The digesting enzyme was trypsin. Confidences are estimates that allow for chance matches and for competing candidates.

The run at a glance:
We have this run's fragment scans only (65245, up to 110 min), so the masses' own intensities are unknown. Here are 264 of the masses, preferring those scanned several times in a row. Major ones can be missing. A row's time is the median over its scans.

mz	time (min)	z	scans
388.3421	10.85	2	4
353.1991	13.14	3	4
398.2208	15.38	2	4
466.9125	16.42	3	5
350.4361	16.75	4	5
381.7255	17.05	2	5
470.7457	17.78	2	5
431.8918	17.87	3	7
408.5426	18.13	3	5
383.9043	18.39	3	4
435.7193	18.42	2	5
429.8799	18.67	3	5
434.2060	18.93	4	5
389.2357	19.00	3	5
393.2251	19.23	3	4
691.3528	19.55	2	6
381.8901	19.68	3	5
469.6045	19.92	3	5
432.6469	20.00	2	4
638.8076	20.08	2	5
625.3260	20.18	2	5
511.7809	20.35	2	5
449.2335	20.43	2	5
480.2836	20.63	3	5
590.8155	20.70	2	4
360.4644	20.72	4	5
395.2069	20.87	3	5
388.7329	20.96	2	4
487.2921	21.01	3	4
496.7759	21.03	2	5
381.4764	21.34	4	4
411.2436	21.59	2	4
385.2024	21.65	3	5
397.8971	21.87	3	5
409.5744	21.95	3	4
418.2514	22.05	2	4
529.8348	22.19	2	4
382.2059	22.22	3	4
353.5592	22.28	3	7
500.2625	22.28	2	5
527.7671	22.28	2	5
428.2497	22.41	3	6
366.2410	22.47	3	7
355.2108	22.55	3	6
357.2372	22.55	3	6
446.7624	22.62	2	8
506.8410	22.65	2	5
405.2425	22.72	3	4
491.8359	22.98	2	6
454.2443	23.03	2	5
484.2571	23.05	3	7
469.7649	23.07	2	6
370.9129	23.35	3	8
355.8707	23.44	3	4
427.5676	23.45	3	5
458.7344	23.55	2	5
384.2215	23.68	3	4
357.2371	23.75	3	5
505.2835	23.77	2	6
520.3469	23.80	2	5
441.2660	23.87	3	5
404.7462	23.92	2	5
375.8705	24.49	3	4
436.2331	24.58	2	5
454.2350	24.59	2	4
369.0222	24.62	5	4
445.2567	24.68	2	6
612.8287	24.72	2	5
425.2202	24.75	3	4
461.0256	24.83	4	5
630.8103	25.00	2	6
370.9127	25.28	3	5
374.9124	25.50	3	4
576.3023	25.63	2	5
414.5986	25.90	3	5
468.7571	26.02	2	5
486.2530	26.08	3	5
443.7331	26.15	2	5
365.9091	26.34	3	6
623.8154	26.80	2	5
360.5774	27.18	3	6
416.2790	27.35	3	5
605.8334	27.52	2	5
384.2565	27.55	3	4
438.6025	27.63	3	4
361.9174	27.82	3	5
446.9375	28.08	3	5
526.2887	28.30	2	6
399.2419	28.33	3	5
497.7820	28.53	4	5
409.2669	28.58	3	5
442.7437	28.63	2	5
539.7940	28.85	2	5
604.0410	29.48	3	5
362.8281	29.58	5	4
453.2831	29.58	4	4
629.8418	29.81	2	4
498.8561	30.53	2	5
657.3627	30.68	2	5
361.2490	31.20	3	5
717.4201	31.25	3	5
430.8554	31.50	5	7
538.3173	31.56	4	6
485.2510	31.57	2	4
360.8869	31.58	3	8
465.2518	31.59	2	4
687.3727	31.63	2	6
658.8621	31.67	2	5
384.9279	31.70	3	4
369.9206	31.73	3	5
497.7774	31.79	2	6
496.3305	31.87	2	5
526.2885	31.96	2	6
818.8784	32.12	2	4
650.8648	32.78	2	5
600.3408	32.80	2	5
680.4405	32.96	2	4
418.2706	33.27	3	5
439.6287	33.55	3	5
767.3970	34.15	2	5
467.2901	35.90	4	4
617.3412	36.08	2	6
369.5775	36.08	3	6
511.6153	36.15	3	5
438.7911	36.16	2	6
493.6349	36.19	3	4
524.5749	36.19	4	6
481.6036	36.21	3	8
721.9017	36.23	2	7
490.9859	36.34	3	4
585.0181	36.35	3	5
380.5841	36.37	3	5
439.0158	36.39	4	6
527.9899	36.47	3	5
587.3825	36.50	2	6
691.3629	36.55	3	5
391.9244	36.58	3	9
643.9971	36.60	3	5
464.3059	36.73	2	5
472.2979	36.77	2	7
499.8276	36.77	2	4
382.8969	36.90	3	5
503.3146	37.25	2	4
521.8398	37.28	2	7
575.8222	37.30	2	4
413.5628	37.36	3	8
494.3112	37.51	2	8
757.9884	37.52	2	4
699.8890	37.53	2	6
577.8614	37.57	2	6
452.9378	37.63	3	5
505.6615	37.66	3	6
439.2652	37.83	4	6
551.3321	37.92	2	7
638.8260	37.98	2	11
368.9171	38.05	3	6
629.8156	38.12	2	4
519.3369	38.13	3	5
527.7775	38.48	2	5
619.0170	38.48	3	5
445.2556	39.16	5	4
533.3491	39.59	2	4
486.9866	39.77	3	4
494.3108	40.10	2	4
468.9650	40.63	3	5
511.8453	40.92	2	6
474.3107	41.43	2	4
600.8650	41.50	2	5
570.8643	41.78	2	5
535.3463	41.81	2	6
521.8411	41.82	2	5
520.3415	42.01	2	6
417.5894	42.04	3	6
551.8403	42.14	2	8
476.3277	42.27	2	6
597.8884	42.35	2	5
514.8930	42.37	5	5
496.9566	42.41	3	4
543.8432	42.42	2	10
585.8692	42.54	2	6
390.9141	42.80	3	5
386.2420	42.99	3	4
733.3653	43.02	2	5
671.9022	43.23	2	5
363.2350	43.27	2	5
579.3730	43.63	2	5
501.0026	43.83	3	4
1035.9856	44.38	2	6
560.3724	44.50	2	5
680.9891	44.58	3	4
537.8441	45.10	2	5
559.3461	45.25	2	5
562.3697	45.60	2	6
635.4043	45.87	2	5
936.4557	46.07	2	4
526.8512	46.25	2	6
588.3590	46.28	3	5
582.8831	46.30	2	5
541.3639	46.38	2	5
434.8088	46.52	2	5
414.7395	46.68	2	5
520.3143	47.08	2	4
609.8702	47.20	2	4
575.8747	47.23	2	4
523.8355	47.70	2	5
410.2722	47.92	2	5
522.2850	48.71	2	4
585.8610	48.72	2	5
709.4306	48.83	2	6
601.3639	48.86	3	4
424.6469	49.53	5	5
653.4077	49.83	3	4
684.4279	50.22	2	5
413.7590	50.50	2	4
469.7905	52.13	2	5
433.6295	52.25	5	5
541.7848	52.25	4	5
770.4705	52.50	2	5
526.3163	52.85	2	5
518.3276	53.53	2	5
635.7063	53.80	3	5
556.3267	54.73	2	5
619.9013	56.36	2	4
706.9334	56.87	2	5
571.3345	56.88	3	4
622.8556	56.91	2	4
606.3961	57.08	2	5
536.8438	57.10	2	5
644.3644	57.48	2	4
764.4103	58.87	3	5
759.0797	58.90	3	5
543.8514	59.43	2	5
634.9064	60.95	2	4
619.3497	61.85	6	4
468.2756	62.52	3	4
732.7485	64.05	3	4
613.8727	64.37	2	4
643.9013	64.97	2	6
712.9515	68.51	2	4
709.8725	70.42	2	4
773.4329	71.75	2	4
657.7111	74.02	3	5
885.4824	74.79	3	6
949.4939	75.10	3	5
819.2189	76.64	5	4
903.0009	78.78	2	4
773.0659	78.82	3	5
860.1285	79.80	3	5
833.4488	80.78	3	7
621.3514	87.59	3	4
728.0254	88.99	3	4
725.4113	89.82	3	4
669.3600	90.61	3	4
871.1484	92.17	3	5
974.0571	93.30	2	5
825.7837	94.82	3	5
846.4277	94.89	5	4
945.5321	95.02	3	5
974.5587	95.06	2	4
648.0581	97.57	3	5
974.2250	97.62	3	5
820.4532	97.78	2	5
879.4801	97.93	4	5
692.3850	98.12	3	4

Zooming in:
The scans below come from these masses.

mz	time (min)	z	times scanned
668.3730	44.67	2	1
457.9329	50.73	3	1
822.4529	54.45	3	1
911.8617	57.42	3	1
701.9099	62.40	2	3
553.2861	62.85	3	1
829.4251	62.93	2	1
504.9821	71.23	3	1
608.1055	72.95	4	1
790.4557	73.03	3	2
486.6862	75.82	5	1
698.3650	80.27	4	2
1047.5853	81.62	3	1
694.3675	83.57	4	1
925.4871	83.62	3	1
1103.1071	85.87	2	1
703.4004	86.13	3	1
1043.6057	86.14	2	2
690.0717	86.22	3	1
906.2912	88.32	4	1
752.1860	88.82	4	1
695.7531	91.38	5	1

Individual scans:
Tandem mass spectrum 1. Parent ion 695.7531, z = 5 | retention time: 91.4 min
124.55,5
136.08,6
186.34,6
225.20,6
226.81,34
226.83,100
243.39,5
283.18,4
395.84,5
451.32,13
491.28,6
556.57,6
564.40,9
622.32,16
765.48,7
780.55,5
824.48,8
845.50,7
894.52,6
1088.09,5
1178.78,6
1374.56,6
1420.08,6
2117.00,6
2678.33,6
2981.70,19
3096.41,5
Assignments: no assignments
Top candidate: no reliable match

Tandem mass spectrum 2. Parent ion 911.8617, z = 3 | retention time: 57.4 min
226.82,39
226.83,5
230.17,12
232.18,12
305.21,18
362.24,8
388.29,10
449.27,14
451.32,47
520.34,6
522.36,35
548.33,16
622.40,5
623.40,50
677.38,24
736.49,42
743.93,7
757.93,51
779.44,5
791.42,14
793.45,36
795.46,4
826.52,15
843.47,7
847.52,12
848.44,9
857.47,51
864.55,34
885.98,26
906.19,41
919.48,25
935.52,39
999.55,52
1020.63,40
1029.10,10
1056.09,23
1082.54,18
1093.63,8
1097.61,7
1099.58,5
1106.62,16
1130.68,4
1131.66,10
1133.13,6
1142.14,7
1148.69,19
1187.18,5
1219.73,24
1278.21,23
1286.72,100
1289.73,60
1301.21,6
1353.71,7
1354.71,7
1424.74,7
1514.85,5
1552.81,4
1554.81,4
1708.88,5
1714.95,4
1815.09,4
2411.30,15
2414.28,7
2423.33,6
Assignments:
y1 +K(tmtpro)	451.32
y2 +A	522.36
y3 +T	623.40
y4 +L	736.49
y5 +Q	864.55
y7 +GV	1020.63
y8 +Q	1148.69
y9 +A	1219.73
y10++ +K(tmtpro)	826.52
y11 +Y	1815.09
y14++ +NGA	1029.10
y15++ +E	1093.63
b1 +(tmtpro)-G	362.24
b2 +S	449.27
b3 +V	548.33
b4 +E	677.38
b5 +N	791.42
b6 +G	848.44
b7 +A	919.48
b8 +Y	1082.54
b9 +K(tmtpro)	1514.85
b9++	757.93
b10++ +A	793.45
b11++ +Q	857.47
b12++ +G	885.98
b13++ +V	935.52
b14++ +Q	999.55
b15++ +L	1056.09
b16++ +T	1106.62
b17++ +A	1142.14
y5-NH3	847.52
y8-H2O	1130.68
y8-NH3	1131.66
b16-H2O++	1097.61
b17-H2O++	1133.13
a3	520.34
precursor-NH3+++	906.19
internal YK(tmtpro)AQ	795.46
cleaved tag	305.21
Top candidate: (tmtpro)-GSVENGAYK(tmtpro)AQGVQLTAK(tmtpro), probability 0.99

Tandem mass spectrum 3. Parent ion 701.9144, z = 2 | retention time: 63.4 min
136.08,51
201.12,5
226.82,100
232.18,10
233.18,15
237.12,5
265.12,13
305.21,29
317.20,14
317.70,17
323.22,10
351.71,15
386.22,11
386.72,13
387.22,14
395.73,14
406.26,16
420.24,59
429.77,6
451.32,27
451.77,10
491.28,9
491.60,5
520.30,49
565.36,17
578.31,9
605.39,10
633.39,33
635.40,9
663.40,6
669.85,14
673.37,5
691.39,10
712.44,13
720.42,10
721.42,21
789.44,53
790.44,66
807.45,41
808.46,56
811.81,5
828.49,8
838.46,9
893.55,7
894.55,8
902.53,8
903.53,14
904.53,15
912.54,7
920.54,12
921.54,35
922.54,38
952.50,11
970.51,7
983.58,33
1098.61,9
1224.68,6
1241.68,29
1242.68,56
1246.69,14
Assignments:
y1 +K(tmtpro)	451.32
y2 +N	565.36
y3 +F	712.44
y5 +SL	912.54
y6 +A	983.58
b1 +(tmtpro)-N(deam)	420.24
b2 +A	491.28
b3 +S	578.31
b4 +L	691.39
b5 +F	838.46
b6 +N	952.50
a4	663.40
cleaved tag	305.21
Top candidate: (tmtpro)-N(deam)ASLFNK(tmtpro), probability 0.99

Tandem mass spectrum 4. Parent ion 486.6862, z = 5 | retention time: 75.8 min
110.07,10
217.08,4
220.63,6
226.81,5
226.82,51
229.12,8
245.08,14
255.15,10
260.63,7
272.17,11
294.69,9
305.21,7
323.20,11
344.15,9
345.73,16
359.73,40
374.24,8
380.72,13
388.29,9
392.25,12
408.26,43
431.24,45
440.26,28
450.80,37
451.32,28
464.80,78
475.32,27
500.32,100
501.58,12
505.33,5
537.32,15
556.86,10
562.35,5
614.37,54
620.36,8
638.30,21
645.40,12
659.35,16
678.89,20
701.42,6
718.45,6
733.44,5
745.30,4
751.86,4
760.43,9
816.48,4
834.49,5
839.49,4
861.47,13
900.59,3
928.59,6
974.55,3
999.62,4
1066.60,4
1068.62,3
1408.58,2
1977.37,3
Assignments:
y1 +K(tmtpro)	451.32
y2++ +H	294.69
y3 +G	645.40
y3++	323.20
y4 +D	760.43
y4++	380.72
y5 +T	861.47
y5++	431.24
y6 +I	974.55
y7++ +V	537.32
y9++ +DE	659.35
b4	718.45
b4++	359.73
b5++ +P	408.26
b6 +I	928.59
b6++	464.80
b7 +A	999.62
b7++	500.32
b8++ +L	556.86
b9++ +D	614.37
b10++ +E	678.89
b4-NH3	701.42
internal TD	217.08
internal LD	229.12
internal DE	245.08
internal DEV	344.15
imm H	110.07
cleaved tag	305.21
Top candidate: (tmtpro)-RGSLPIALDEVITDGHK(tmtpro), probability 0.99

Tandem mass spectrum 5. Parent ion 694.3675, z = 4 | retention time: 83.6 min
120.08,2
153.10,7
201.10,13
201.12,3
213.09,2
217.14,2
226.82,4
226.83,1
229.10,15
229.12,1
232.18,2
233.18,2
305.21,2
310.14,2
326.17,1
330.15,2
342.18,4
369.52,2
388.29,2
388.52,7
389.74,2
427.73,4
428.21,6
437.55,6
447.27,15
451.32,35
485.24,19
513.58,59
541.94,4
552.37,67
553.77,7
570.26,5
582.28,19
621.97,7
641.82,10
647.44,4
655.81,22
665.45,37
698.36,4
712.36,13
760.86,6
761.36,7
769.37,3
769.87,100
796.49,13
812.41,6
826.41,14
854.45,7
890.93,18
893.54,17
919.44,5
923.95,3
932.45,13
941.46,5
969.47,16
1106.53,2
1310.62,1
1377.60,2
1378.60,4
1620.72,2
Assignments:
y1 +K(tmtpro)	451.32
y2 +T	552.37
y3 +L	665.45
y4 +M	796.49
y5 +P	893.54
y5++	447.27
b4	854.45
b4++	427.73
b5 +D	969.47
b5++	485.24
b6 +H	1106.53
b6++	553.77
b6+++	369.52
b7++ +G	582.28
b7+++	388.52
b8 +F	1310.62
b8++	655.81
b8+++	437.55
b9++ +L	712.36
b10++ +D	769.87
b10+++	513.58
b11++ +I	826.41
b12++ +E	890.93
b13++ +T	941.46
y3-H2O	647.44
y4-H2O++	389.74
b10-H2O++	760.86
b10-NH3++	761.36
b13-H2O++	932.45
internal PM-CO	201.10
internal LD-CO	201.12
internal PM	229.10
internal LD	229.12
internal TPM	330.15
internal PML	342.18
imm F	120.08
cleaved tag	305.21
Top candidate: (tmtpro)-RFMDDHGFLDIETPMLTK(tmtpro), probability 0.99

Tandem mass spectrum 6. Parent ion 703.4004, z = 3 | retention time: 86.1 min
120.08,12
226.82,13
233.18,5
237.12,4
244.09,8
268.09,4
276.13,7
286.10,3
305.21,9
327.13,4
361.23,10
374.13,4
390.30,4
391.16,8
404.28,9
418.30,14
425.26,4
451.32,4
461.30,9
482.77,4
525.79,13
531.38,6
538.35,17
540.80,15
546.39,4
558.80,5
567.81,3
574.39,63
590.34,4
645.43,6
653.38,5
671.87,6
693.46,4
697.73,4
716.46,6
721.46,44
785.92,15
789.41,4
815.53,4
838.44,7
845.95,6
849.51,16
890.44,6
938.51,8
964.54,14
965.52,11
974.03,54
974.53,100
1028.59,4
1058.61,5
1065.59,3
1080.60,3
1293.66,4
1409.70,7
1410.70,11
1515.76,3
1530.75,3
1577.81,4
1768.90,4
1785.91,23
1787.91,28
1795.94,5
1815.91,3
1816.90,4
Assignments:
y1 +K(tmtpro)	451.32
y2 +S	538.35
y3 +D	653.38
y6 +VYL	1028.59
y8 +QD(na)	1293.66
y11 +NAV	1577.81
y11++	789.41
y12++ +I	845.95
b1 +(tmtpro)-L	418.30
b2 +I	531.38
b3 +N	645.43
b4 +A	716.46
b5 +V	815.53
b7 +QD(na)	1080.60
a1	390.30
precursor-NH3+++	697.73
cleaved tag	305.21
Top candidate: (tmtpro)-LINAVQDVYLDSK(tmtpro) + a sodium ion in place of a proton (+21.982 Da) (site open), probability 0.40

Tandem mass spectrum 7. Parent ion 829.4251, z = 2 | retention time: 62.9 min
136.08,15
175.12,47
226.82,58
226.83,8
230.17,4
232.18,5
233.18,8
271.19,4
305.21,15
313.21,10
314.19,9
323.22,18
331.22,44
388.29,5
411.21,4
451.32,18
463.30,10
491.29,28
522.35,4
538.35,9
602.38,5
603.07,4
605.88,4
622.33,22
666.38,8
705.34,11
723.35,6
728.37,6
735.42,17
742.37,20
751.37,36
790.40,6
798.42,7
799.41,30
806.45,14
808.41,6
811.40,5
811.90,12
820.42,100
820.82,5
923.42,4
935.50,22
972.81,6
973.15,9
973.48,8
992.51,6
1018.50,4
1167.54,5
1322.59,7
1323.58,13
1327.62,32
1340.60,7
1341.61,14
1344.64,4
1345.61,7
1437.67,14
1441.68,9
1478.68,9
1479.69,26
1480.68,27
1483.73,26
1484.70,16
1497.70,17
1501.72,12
Assignments:
y1 +R	175.12
y2 +R	331.22
y6	723.35
y8 +AE	923.42
y10 +MI	1167.54
b1 +(tmtpro)-W	491.29
b2 +M	622.33
b3 +I	735.42
b4 +A	806.45
b5 +E	935.50
b6 +G	992.51
b9 +YGD	1327.62
b10 +R	1483.73
b10++	742.37
y2-H2O	313.21
y2-NH3	314.19
y6-H2O	705.34
y9-H2O	1018.50
a1	463.30
precursor-H2O++	820.42
imm Y	136.08
cleaved tag	305.21
Top candidate: (tmtpro)-WMIAEGYGDRR, probability 0.99

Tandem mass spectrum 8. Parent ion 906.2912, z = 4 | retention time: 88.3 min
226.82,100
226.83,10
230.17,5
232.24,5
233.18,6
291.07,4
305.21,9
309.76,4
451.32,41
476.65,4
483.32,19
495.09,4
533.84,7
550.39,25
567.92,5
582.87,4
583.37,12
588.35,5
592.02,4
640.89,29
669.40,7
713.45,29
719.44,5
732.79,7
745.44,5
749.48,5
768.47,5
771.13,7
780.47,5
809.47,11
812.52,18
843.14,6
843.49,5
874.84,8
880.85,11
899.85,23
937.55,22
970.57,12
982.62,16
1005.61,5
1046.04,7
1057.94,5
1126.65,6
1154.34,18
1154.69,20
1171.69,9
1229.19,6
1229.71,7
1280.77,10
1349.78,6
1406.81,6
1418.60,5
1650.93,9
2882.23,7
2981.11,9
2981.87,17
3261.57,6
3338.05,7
Assignments:
y1 +K(tmtpro)	451.32
y2 +V	550.39
y3 +Y	713.45
y4 +V	812.52
y6 +GL	982.62
y16++	1171.69
y17++ +N(deam)	1229.19
b3++ +(tmtpro)-LK(tmtpro)D	483.32
b4++ +T	533.84
b5++ +V	583.37
b6 +N(deam)	1280.77
b6++	640.89
b7++ +G	669.40
b9++ +VV	768.47
b12+++ +EK(tmtpro)V	732.79
b13+++ +D	771.13
b14+++ +D	809.47
b16+++ +TL	880.85
b17+++ +G	899.85
b18+++ +L	937.55
b19+++ +V	970.57
b21+++ +YV	1057.94
cleaved tag	305.21
Top candidate: (tmtpro)-LK(tmtpro)DTVN(deam)GVVEK(tmtpro)VDDTLGLVYVK(tmtpro), probability 0.99

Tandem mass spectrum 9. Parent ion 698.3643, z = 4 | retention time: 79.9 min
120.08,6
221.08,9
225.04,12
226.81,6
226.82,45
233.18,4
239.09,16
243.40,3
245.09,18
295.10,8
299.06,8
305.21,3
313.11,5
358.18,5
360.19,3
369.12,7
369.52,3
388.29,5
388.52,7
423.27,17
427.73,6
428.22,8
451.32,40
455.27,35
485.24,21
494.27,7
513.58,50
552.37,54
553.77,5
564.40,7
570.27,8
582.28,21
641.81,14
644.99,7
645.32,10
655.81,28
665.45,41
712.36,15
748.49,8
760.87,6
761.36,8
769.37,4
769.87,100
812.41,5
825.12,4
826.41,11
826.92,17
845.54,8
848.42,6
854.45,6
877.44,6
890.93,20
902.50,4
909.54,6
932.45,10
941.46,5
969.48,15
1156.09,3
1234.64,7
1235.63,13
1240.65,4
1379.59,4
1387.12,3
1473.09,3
Against scan 5, the neutral mass is about 15.99 Da heavier. The peaks in common include scan 5's b10++, b10+++, b11++, b12++, b13++, y1, y2 and y3. Moved by the same mass, divided by the ion's charge: scan 5's y5 to 909.54, y5++ to 455.27.
Assignments:
y1 +K(tmtpro)	451.32
y2 +T	552.37
y3 +L	665.45
y5 +PM(ox)	909.54
y5++	455.27
b4	854.45
b4++	427.73
b5 +D	969.48
b5++	485.24
b6++ +H	553.77
b6+++	369.52
b7++ +G	582.28
b7+++	388.52
b8++ +F	655.81
b9++ +L	712.36
b10++ +D	769.87
b10+++	513.58
b11++ +I	826.41
b12++ +E	890.93
b13++ +T	941.46
y4-CH4SO	748.49
y5-CH4SO	845.54
y5-CH4SO++	423.27
b10-H2O++	760.87
b10-NH3++	761.36
b13-H2O++	932.45
internal PM(ox)	245.09
internal PM(ox)L	358.18
imm F	120.08
cleaved tag	305.21
b11++ M+1	826.92
Top candidate: (tmtpro)-RFMDDHGFLDIETPM(ox)LTK(tmtpro), probability 0.99

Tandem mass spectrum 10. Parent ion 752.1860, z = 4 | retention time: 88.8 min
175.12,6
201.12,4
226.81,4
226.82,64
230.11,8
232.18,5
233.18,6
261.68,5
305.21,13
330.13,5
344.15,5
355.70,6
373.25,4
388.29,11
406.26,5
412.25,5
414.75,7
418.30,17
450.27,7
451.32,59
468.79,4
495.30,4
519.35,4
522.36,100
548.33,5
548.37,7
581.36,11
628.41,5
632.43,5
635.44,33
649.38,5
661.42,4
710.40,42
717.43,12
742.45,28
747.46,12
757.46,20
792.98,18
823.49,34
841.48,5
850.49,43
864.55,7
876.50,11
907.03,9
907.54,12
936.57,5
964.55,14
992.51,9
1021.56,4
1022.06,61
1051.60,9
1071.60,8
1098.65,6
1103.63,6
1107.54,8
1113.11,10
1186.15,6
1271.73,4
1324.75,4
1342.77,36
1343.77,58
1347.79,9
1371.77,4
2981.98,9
Assignments:
y1 +K(tmtpro)	451.32
y2 +A	522.36
y2++	261.68
y3 +L	635.44
y5 +TQ	864.55
b1 +(tmtpro)-I	418.30
b2 +Y	581.36
b3 +E	710.40
b4 +L	823.49
b5 +L	936.57
b6 +D	1051.60
b7++ +K(tmtpro)	742.45
b8++ +T	792.98
b9++ +D	850.49
b10++ +I	907.03
b11++ +D	964.55
b12++ +D	1022.06
b13++ +V	1071.60
b15++ +TQ	1186.15
b9-H2O++	841.48
b14-H2O++	1113.11
internal VT	201.12
internal TQ	230.11
internal DDV	330.13
internal DID	344.15
internal DK(tmtpro)T	649.38
internal LDK(tmtpro)	661.42
cleaved tag	305.21
b10++ M+1	907.54
Top candidate: (tmtpro)-IYELLDK(tmtpro)TDIDDVTQLAK(tmtpro), probability 0.99
Probably mixed in: (tmtpro)-TLIDELNLLR, charge 2, m/z 752.46; its peaks: y1 175.12, b2 519.35, y5 628.41, b3 632.43, b4 747.46, y6 757.46, b5 876.50, y9 1098.65, b7 1103.63

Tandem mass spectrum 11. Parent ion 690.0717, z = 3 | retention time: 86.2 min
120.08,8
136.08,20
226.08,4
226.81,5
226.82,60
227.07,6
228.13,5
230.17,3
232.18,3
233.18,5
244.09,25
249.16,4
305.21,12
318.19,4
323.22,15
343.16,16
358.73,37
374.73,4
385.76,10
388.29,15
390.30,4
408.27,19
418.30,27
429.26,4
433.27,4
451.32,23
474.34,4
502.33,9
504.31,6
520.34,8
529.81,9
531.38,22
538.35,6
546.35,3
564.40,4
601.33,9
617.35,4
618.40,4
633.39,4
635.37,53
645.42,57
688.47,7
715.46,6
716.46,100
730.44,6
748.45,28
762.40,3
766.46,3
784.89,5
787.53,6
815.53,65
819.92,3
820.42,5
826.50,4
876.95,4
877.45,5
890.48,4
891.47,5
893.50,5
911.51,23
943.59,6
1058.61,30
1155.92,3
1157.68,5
Assignments: no assignments
Top candidate: no reliable match

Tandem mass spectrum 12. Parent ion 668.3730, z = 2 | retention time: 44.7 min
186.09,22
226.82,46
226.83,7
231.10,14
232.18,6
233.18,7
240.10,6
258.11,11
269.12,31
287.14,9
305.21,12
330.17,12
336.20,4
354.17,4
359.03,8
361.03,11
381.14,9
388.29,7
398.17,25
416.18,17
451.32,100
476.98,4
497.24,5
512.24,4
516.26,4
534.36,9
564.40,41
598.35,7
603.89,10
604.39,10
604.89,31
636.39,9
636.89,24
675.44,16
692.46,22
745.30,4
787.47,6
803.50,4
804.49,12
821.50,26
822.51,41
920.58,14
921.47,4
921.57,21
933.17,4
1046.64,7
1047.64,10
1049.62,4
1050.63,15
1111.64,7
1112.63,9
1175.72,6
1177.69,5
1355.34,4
Assignments:
y1 +K(tmtpro)	451.32
y2 +L	564.40
y3 +Q	692.46
y4 +E	821.50
y5 +V	920.58
y6 +E	1049.62
b2 +NA	186.09
b3 +T	287.14
b4 +E	416.18
y3-NH3	675.44
y4-H2O	803.50
b3-H2O	269.12
b4-H2O	398.17
b5-H2O	497.24
internal TE	231.10
internal EQ-H2O	240.10
internal EQ	258.11
internal TEV	330.17
cleaved tag	305.21
Top candidate: NATEVEQLK(tmtpro), probability 0.99

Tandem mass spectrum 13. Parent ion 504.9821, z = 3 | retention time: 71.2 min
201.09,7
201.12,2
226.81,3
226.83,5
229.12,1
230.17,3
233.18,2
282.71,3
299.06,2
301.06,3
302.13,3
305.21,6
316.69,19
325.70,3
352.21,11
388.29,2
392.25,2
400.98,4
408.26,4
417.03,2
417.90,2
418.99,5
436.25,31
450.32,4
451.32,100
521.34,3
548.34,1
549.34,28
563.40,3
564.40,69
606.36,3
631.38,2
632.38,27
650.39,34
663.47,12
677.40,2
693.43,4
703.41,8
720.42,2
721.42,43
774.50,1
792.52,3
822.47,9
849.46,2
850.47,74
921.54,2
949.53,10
Assignments:
y1 +K(tmtpro)	451.32
y2 +I	564.40
y2++	282.71
y3 +V	663.47
y4 +E	792.52
b1 +(tmtpro)-M	436.25
b2 +I	549.34
b3 +T	650.39
b4 +A	721.42
b5 +E	850.47
b6 +V	949.53
y4-H2O	774.50
b3-H2O	632.38
b4-H2O	703.41
a1	408.26
a2	521.34
a4	693.43
a5	822.47
a6	921.54
internal AE	201.09
internal EV-CO	201.12
internal EV	229.12
internal TAE	302.13
cleaved tag	305.21
Top candidate: (tmtpro)-MITAEVIK(tmtpro), probability 0.99

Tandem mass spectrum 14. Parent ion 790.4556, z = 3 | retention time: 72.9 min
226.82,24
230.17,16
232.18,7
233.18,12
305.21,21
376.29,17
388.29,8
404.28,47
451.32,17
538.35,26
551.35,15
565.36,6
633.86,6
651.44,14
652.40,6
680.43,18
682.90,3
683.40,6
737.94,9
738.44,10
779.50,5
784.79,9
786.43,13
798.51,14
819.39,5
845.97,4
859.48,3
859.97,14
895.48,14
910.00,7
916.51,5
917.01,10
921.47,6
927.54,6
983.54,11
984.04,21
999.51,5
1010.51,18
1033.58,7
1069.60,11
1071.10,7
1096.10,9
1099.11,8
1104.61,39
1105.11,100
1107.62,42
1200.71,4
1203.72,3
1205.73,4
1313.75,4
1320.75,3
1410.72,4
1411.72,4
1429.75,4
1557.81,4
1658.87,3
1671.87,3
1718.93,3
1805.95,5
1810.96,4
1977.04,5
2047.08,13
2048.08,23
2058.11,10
Assignments:
y1 +K(tmtpro)	451.32
y2 +S	538.35
y3 +L	651.44
y4 +F	798.51
y5 +E	927.54
y6++ +K(tmtpro)	680.43
y7++ +D	737.94
y10++ +GAD	859.48
y11++ +T	910.00
y12++ +F	983.54
b1 +(tmtpro)-V	404.28
b2 +F	551.35
b3 +T	652.40
b6 +GAD	895.48
b7 +D	1010.51
b9++ +K(tmtpro)E	786.43
b10 +F	1718.93
b10++	859.97
b11++ +L	916.51
a1	376.29
cleaved tag	305.21
y7++ M+1	738.44
b11++ M+1	917.01
y12++ M+1	984.04
Top candidate: (tmtpro)-VFTGADDK(tmtpro)EFLSK(tmtpro), probability 0.99

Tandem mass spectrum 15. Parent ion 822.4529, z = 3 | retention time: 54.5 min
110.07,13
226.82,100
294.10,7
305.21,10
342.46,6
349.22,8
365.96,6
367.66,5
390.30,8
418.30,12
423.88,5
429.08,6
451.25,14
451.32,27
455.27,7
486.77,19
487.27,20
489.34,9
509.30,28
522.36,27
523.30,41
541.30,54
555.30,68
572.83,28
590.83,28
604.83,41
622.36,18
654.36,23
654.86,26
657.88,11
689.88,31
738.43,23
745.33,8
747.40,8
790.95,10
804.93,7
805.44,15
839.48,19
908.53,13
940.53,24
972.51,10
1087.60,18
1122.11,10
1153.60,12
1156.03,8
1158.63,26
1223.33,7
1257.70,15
Assignments:
y1 +K(tmtpro)	451.32
y2 +A	522.36
y4 +SE	738.43
y5 +T	839.48
y6 +T	940.53
y7 +F	1087.60
y8 +A	1158.63
y9 +V	1257.70
b1 +(tmtpro)-L	418.30
b2 +A	489.34
b4++ +HA	349.22
b6++ +M(ox)G	451.25
b7++ +A	486.77
b8++ +H	555.30
b9++ +V	604.83
b10++ +V	654.36
b11++ +A	689.88
b7-CH4SO	908.53
b13-H2O++	804.93
a1	390.30
imm H	110.07
cleaved tag	305.21
b7++ M+1	487.27
b10++ M+1	654.86
Top candidate: (tmtpro)-LAHAM(ox)GAHVVAFTTSEAK(tmtpro), probability 0.99

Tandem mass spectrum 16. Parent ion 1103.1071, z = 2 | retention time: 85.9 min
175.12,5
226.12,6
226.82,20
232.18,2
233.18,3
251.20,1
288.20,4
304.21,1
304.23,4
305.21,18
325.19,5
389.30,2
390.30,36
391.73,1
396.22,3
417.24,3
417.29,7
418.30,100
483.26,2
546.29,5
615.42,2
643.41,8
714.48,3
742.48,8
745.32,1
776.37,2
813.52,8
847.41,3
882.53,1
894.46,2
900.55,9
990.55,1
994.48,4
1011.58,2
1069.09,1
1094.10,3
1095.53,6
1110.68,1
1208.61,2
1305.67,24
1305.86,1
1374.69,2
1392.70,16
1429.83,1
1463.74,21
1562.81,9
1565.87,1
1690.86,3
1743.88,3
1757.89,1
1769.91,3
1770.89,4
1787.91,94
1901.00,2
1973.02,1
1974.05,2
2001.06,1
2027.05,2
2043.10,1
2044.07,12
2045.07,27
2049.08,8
Assignments:
y1 +R	175.12
y2 +I	288.20
y3 +E	417.24
y4 +E	546.29
y6 +TE	776.37
y7 +A	847.41
y8 +F	994.48
y9 +T	1095.53
y10 +L	1208.61
y11 +P	1305.67
y12 +S	1392.70
y13 +A	1463.74
y14 +V	1562.81
y15 +Q	1690.86
y16 +P	1787.91
y16++	894.46
b1 +(tmtpro)-L	418.30
b3 +PQ	643.41
b4 +V	742.48
b5 +A	813.52
b6 +S	900.55
b8 +PL	1110.68
b11 +TFA	1429.83
y12-H2O	1374.69
y16-H2O	1769.91
y16-NH3	1770.89
b6-H2O	882.53
a1	390.30
a3	615.42
a4	714.48
precursor-H2O++	1094.10
internal PQ	226.12
internal PQV	325.19
internal PQVA	396.22
internal PQVAS	483.26
cleaved tag	305.21
Top candidate: (tmtpro)-LPQVASPLTFATEEEIR, probability 0.99

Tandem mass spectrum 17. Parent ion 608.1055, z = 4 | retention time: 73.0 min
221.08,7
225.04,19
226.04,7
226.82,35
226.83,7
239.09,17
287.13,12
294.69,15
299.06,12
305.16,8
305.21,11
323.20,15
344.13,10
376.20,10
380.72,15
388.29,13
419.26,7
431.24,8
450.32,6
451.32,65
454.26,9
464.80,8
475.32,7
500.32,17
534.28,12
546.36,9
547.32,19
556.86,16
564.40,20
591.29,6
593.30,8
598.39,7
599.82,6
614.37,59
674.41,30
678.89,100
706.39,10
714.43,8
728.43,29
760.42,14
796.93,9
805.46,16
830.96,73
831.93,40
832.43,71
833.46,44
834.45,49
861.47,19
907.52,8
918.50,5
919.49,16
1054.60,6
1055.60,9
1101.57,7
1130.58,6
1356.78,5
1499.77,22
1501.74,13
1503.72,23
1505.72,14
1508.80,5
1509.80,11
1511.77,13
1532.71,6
The same neutral mass as scan 4, at another charge, but 3 min earlier. Shared peaks include that scan's b10++, y1, y2++, y3++, y4, y4++, y5 and y5++.
Assignments:
y1 +K(tmtpro)	451.32
y2++ +H	294.69
y3++ +G	323.20
y4 +D	760.42
y4++	380.72
y5 +T	861.47
y5++	431.24
b6++	464.80
b7++ +A	500.32
b8++ +L	556.86
b9++ +D	614.37
b10 +E	1356.78
b10++	678.89
b11++ +V	728.43
cleaved tag	305.21
Top candidate: (tmtpro)-RGSLPIALDEVITDGHK(tmtpro), probability 0.99

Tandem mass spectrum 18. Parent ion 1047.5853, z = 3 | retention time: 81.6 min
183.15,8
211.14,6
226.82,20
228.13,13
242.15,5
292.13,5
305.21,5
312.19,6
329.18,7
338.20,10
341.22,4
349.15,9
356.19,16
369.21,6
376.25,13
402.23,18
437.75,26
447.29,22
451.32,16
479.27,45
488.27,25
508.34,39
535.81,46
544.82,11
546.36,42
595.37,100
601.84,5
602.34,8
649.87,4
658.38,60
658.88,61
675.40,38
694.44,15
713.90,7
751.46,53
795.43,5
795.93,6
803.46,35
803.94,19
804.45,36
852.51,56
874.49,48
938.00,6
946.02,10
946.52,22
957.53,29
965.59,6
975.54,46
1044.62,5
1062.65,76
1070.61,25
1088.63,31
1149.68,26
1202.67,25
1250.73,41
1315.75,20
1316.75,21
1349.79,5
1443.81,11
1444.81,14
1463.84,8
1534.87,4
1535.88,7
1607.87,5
Assignments:
y1 +K(tmtpro)	451.32
y2 +G	508.34
y3 +S	595.37
y4 +V	694.44
y5 +G	751.46
y6 +T	852.51
y7 +I	965.59
y8 +P	1062.65
y9 +S	1149.68
y10 +T	1250.73
y11 +V	1349.79
y12 +N	1463.84
y13 +A	1534.87
b1 +(tmtpro)-A	376.25
b2 +A	447.29
b3 +V	546.36
b4 +E	675.40
b5 +Q	803.46
b6 +A	874.49
b7 +T	975.54
b8 +I	1088.63
b9 +N	1202.67
b10 +L	1315.75
b11 +Q	1443.81
b7-H2O	957.53
b8-H2O	1070.61
internal PI-CO	183.15
internal PI	211.14
internal IN	228.13
internal LQ	242.15
internal QY	292.13
internal PIT	312.19
internal TIN	329.18
internal INL	341.22
internal YAN	349.15
internal NLQ	356.19
internal PITG	369.21
cleaved tag	305.21
b10 M+1	1316.75
b11 M+1	1444.81
y13 M+1	1535.88
Top candidate: (tmtpro)-AAVEQATINLQYANVTSPITGVSGK(tmtpro), probability 0.99

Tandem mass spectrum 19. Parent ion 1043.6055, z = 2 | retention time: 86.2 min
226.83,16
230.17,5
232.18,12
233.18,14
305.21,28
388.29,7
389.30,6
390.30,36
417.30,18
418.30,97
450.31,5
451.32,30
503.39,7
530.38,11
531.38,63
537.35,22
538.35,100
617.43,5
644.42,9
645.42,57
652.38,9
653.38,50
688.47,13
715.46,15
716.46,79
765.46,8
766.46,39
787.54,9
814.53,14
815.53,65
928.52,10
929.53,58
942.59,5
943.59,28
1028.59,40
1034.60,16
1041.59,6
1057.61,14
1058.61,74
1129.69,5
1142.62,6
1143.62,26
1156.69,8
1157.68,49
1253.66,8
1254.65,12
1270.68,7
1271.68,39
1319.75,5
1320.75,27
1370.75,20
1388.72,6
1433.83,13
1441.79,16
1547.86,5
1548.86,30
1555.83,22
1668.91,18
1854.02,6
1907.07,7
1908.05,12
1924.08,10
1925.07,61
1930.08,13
Assignments:
y1 +K(tmtpro)	451.32
y2 +S	538.35
y3 +D	653.38
y4 +L	766.46
y5 +Y	929.53
y6 +V	1028.59
y7 +D	1143.62
y8 +Q	1271.68
y9 +V	1370.75
y10 +A	1441.79
y11 +N	1555.83
y12 +I	1668.91
b1 +(tmtpro)-L	418.30
b2 +I	531.38
b3 +N	645.42
b4 +A	716.46
b5 +V	815.53
b6 +Q	943.59
b7 +D	1058.61
b8 +V	1157.68
b9 +Y	1320.75
b10 +L	1433.83
b11 +D	1548.86
y8-H2O	1253.66
y8-NH3	1254.65
b7-NH3	1041.59
a1	390.30
a2	503.39
a3	617.43
a4	688.47
a5	787.54
a8	1129.69
precursor-H2O++	1034.60
cleaved tag	305.21
Top candidate: (tmtpro)-LINAVQDVYLDSK(tmtpro), probability 0.99

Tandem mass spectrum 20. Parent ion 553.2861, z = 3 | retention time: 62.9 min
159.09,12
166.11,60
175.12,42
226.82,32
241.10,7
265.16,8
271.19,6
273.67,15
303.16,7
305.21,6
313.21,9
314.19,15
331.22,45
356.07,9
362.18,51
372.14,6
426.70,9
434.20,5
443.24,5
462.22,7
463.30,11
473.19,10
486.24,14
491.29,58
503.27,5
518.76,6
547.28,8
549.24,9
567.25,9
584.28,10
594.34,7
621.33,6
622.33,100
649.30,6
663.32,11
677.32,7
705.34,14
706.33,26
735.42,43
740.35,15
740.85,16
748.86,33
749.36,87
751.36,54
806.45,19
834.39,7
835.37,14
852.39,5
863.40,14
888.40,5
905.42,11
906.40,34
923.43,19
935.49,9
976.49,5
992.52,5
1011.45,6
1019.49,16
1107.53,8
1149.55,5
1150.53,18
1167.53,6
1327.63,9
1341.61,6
The same neutral mass as scan 7, at another charge and at about the same time. Shared peaks include scan 7's b3, b4, b5, b6, b9, y1, y2 and y8.
Assignments:
y1 +R	175.12
y2 +R	331.22
y2++	166.11
y4 +GD	503.27
y6++ +GY	362.18
y7 +E	852.39
y7++	426.70
y8 +A	923.43
y8++	462.22
y9++ +I	518.76
y10++ +M	584.28
b1 +(tmtpro)-W	491.29
b2 +M	622.33
b3 +I	735.42
b4 +A	806.45
b5 +E	935.49
b6 +G	992.52
b9 +YGD	1327.63
y2-H2O	313.21
y2-NH3	314.19
y4-NH3	486.24
y5-NH3	649.30
y6-H2O	705.34
y6-NH3	706.33
y7-H2O	834.39
y7-NH3	835.37
y8-H2O	905.42
y8-NH3	906.40
y9-NH3	1019.49
y10-H2O	1149.55
y10-NH3	1150.53
a1	463.30
a2	594.34
precursor-H2O+++	547.28
imm W	159.09
cleaved tag	305.21
Top candidate: (tmtpro)-WMIAEGYGDRR, probability 0.99

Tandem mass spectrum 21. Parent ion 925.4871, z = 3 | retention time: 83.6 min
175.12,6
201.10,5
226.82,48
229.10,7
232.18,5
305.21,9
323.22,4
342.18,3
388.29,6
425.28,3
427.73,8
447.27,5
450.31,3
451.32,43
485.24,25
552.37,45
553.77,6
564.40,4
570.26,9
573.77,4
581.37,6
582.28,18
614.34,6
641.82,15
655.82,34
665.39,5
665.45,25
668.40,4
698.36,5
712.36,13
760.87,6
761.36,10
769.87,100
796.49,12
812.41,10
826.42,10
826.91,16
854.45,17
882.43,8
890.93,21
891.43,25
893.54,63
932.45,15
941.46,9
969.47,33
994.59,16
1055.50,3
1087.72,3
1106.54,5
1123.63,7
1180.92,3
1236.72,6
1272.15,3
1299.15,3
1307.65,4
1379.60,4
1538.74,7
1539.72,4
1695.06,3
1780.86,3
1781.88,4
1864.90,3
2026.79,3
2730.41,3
Same neutral mass as scan 5, at another charge and at about the same time. The peaks in common include that scan's b12++, b13++, y1, y2, y3, y4, y5 and y5++.
Assignments:
y1 +K(tmtpro)	451.32
y2 +T	552.37
y3 +L	665.45
y4 +M	796.49
y5 +P	893.54
y5++	447.27
y6 +T	994.59
y7 +E	1123.63
y8 +I	1236.72
b4	854.45
b4++	427.73
b5 +D	969.47
b5++	485.24
b6 +H	1106.54
b6++	553.77
b7++ +G	582.28
b8++ +F	655.82
b9++ +L	712.36
b10 +D	1538.74
b10++	769.87
b11++ +I	826.42
b12 +E	1780.86
b12++	890.93
b13++ +T	941.46
b15++ +PM	1055.50
b7-NH3++	573.77
b10-H2O++	760.87
b10-NH3++	761.36
b12-NH3++	882.43
b13-H2O++	932.45
internal PM-CO	201.10
internal PM	229.10
internal PML	342.18
cleaved tag	305.21
b11++ M+1	826.91
b12++ M+1	891.43
Top candidate: (tmtpro)-RFMDDHGFLDIETPMLTK(tmtpro), probability 0.99

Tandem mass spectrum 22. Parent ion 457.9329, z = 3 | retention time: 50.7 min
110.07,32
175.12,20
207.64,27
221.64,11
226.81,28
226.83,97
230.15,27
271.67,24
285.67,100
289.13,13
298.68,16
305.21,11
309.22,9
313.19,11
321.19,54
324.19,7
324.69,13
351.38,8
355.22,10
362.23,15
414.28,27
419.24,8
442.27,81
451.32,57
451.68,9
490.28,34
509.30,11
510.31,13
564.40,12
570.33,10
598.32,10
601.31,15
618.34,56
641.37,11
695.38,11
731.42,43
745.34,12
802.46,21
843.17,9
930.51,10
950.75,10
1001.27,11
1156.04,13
Assignments:
y1 +R	175.12
y3 +LM	419.24
y4 +A	490.28
y5 +Q	618.34
y6 +I	731.42
y7 +A	802.46
y8 +Q	930.51
b1 +(tmtpro)-H	442.27
b1++	221.64
b2 +Q	570.33
b2++	285.67
b3 +A	641.37
b3++	321.19
y2-NH3	289.13
y5-NH3	601.31
a1	414.28
internal QAI	313.19
imm H	110.07
cleaved tag	305.21
Top candidate: (tmtpro)-HQAIQALMR, probability 0.99

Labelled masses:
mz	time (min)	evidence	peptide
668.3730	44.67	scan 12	NATEVEQLK(tmtpro)
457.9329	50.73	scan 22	(tmtpro)-HQAIQALMR
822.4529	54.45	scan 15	(tmtpro)-LAHAM(ox)GAHVVAFTTSEAK(tmtpro)
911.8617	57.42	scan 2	(tmtpro)-GSVENGAYK(tmtpro)AQGVQLTAK(tmtpro)
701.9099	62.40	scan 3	(tmtpro)-N(deam)ASLFNK(tmtpro)
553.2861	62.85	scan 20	(tmtpro)-WMIAEGYGDRR
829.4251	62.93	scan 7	(tmtpro)-WMIAEGYGDRR
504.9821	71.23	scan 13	(tmtpro)-MITAEVIK(tmtpro)
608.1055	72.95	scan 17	(tmtpro)-RGSLPIALDEVITDGHK(tmtpro)
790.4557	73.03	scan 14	(tmtpro)-VFTGADDK(tmtpro)EFLSK(tmtpro)
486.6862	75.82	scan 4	(tmtpro)-RGSLPIALDEVITDGHK(tmtpro)
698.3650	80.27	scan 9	(tmtpro)-RFMDDHGFLDIETPM(ox)LTK(tmtpro)
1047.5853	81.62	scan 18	(tmtpro)-AAVEQATINLQYANVTSPITGVSGK(tmtpro)
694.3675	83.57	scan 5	(tmtpro)-RFMDDHGFLDIETPMLTK(tmtpro)
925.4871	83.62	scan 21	(tmtpro)-RFMDDHGFLDIETPMLTK(tmtpro)
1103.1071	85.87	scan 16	(tmtpro)-LPQVASPLTFATEEEIR
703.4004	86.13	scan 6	(tmtpro)-LINAVQDVYLDSK(tmtpro), carrying a sodium ion in place of a proton (+21.982 Da) at an undetermined site (only a guess)
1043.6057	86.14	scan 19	(tmtpro)-LINAVQDVYLDSK(tmtpro)
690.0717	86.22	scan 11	unknown
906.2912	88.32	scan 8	(tmtpro)-LK(tmtpro)DTVN(deam)GVVEK(tmtpro)VDDTLGLVYVK(tmtpro)
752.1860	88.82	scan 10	(tmtpro)-IYELLDK(tmtpro)TDIDDVTQLAK(tmtpro)
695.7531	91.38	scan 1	unknown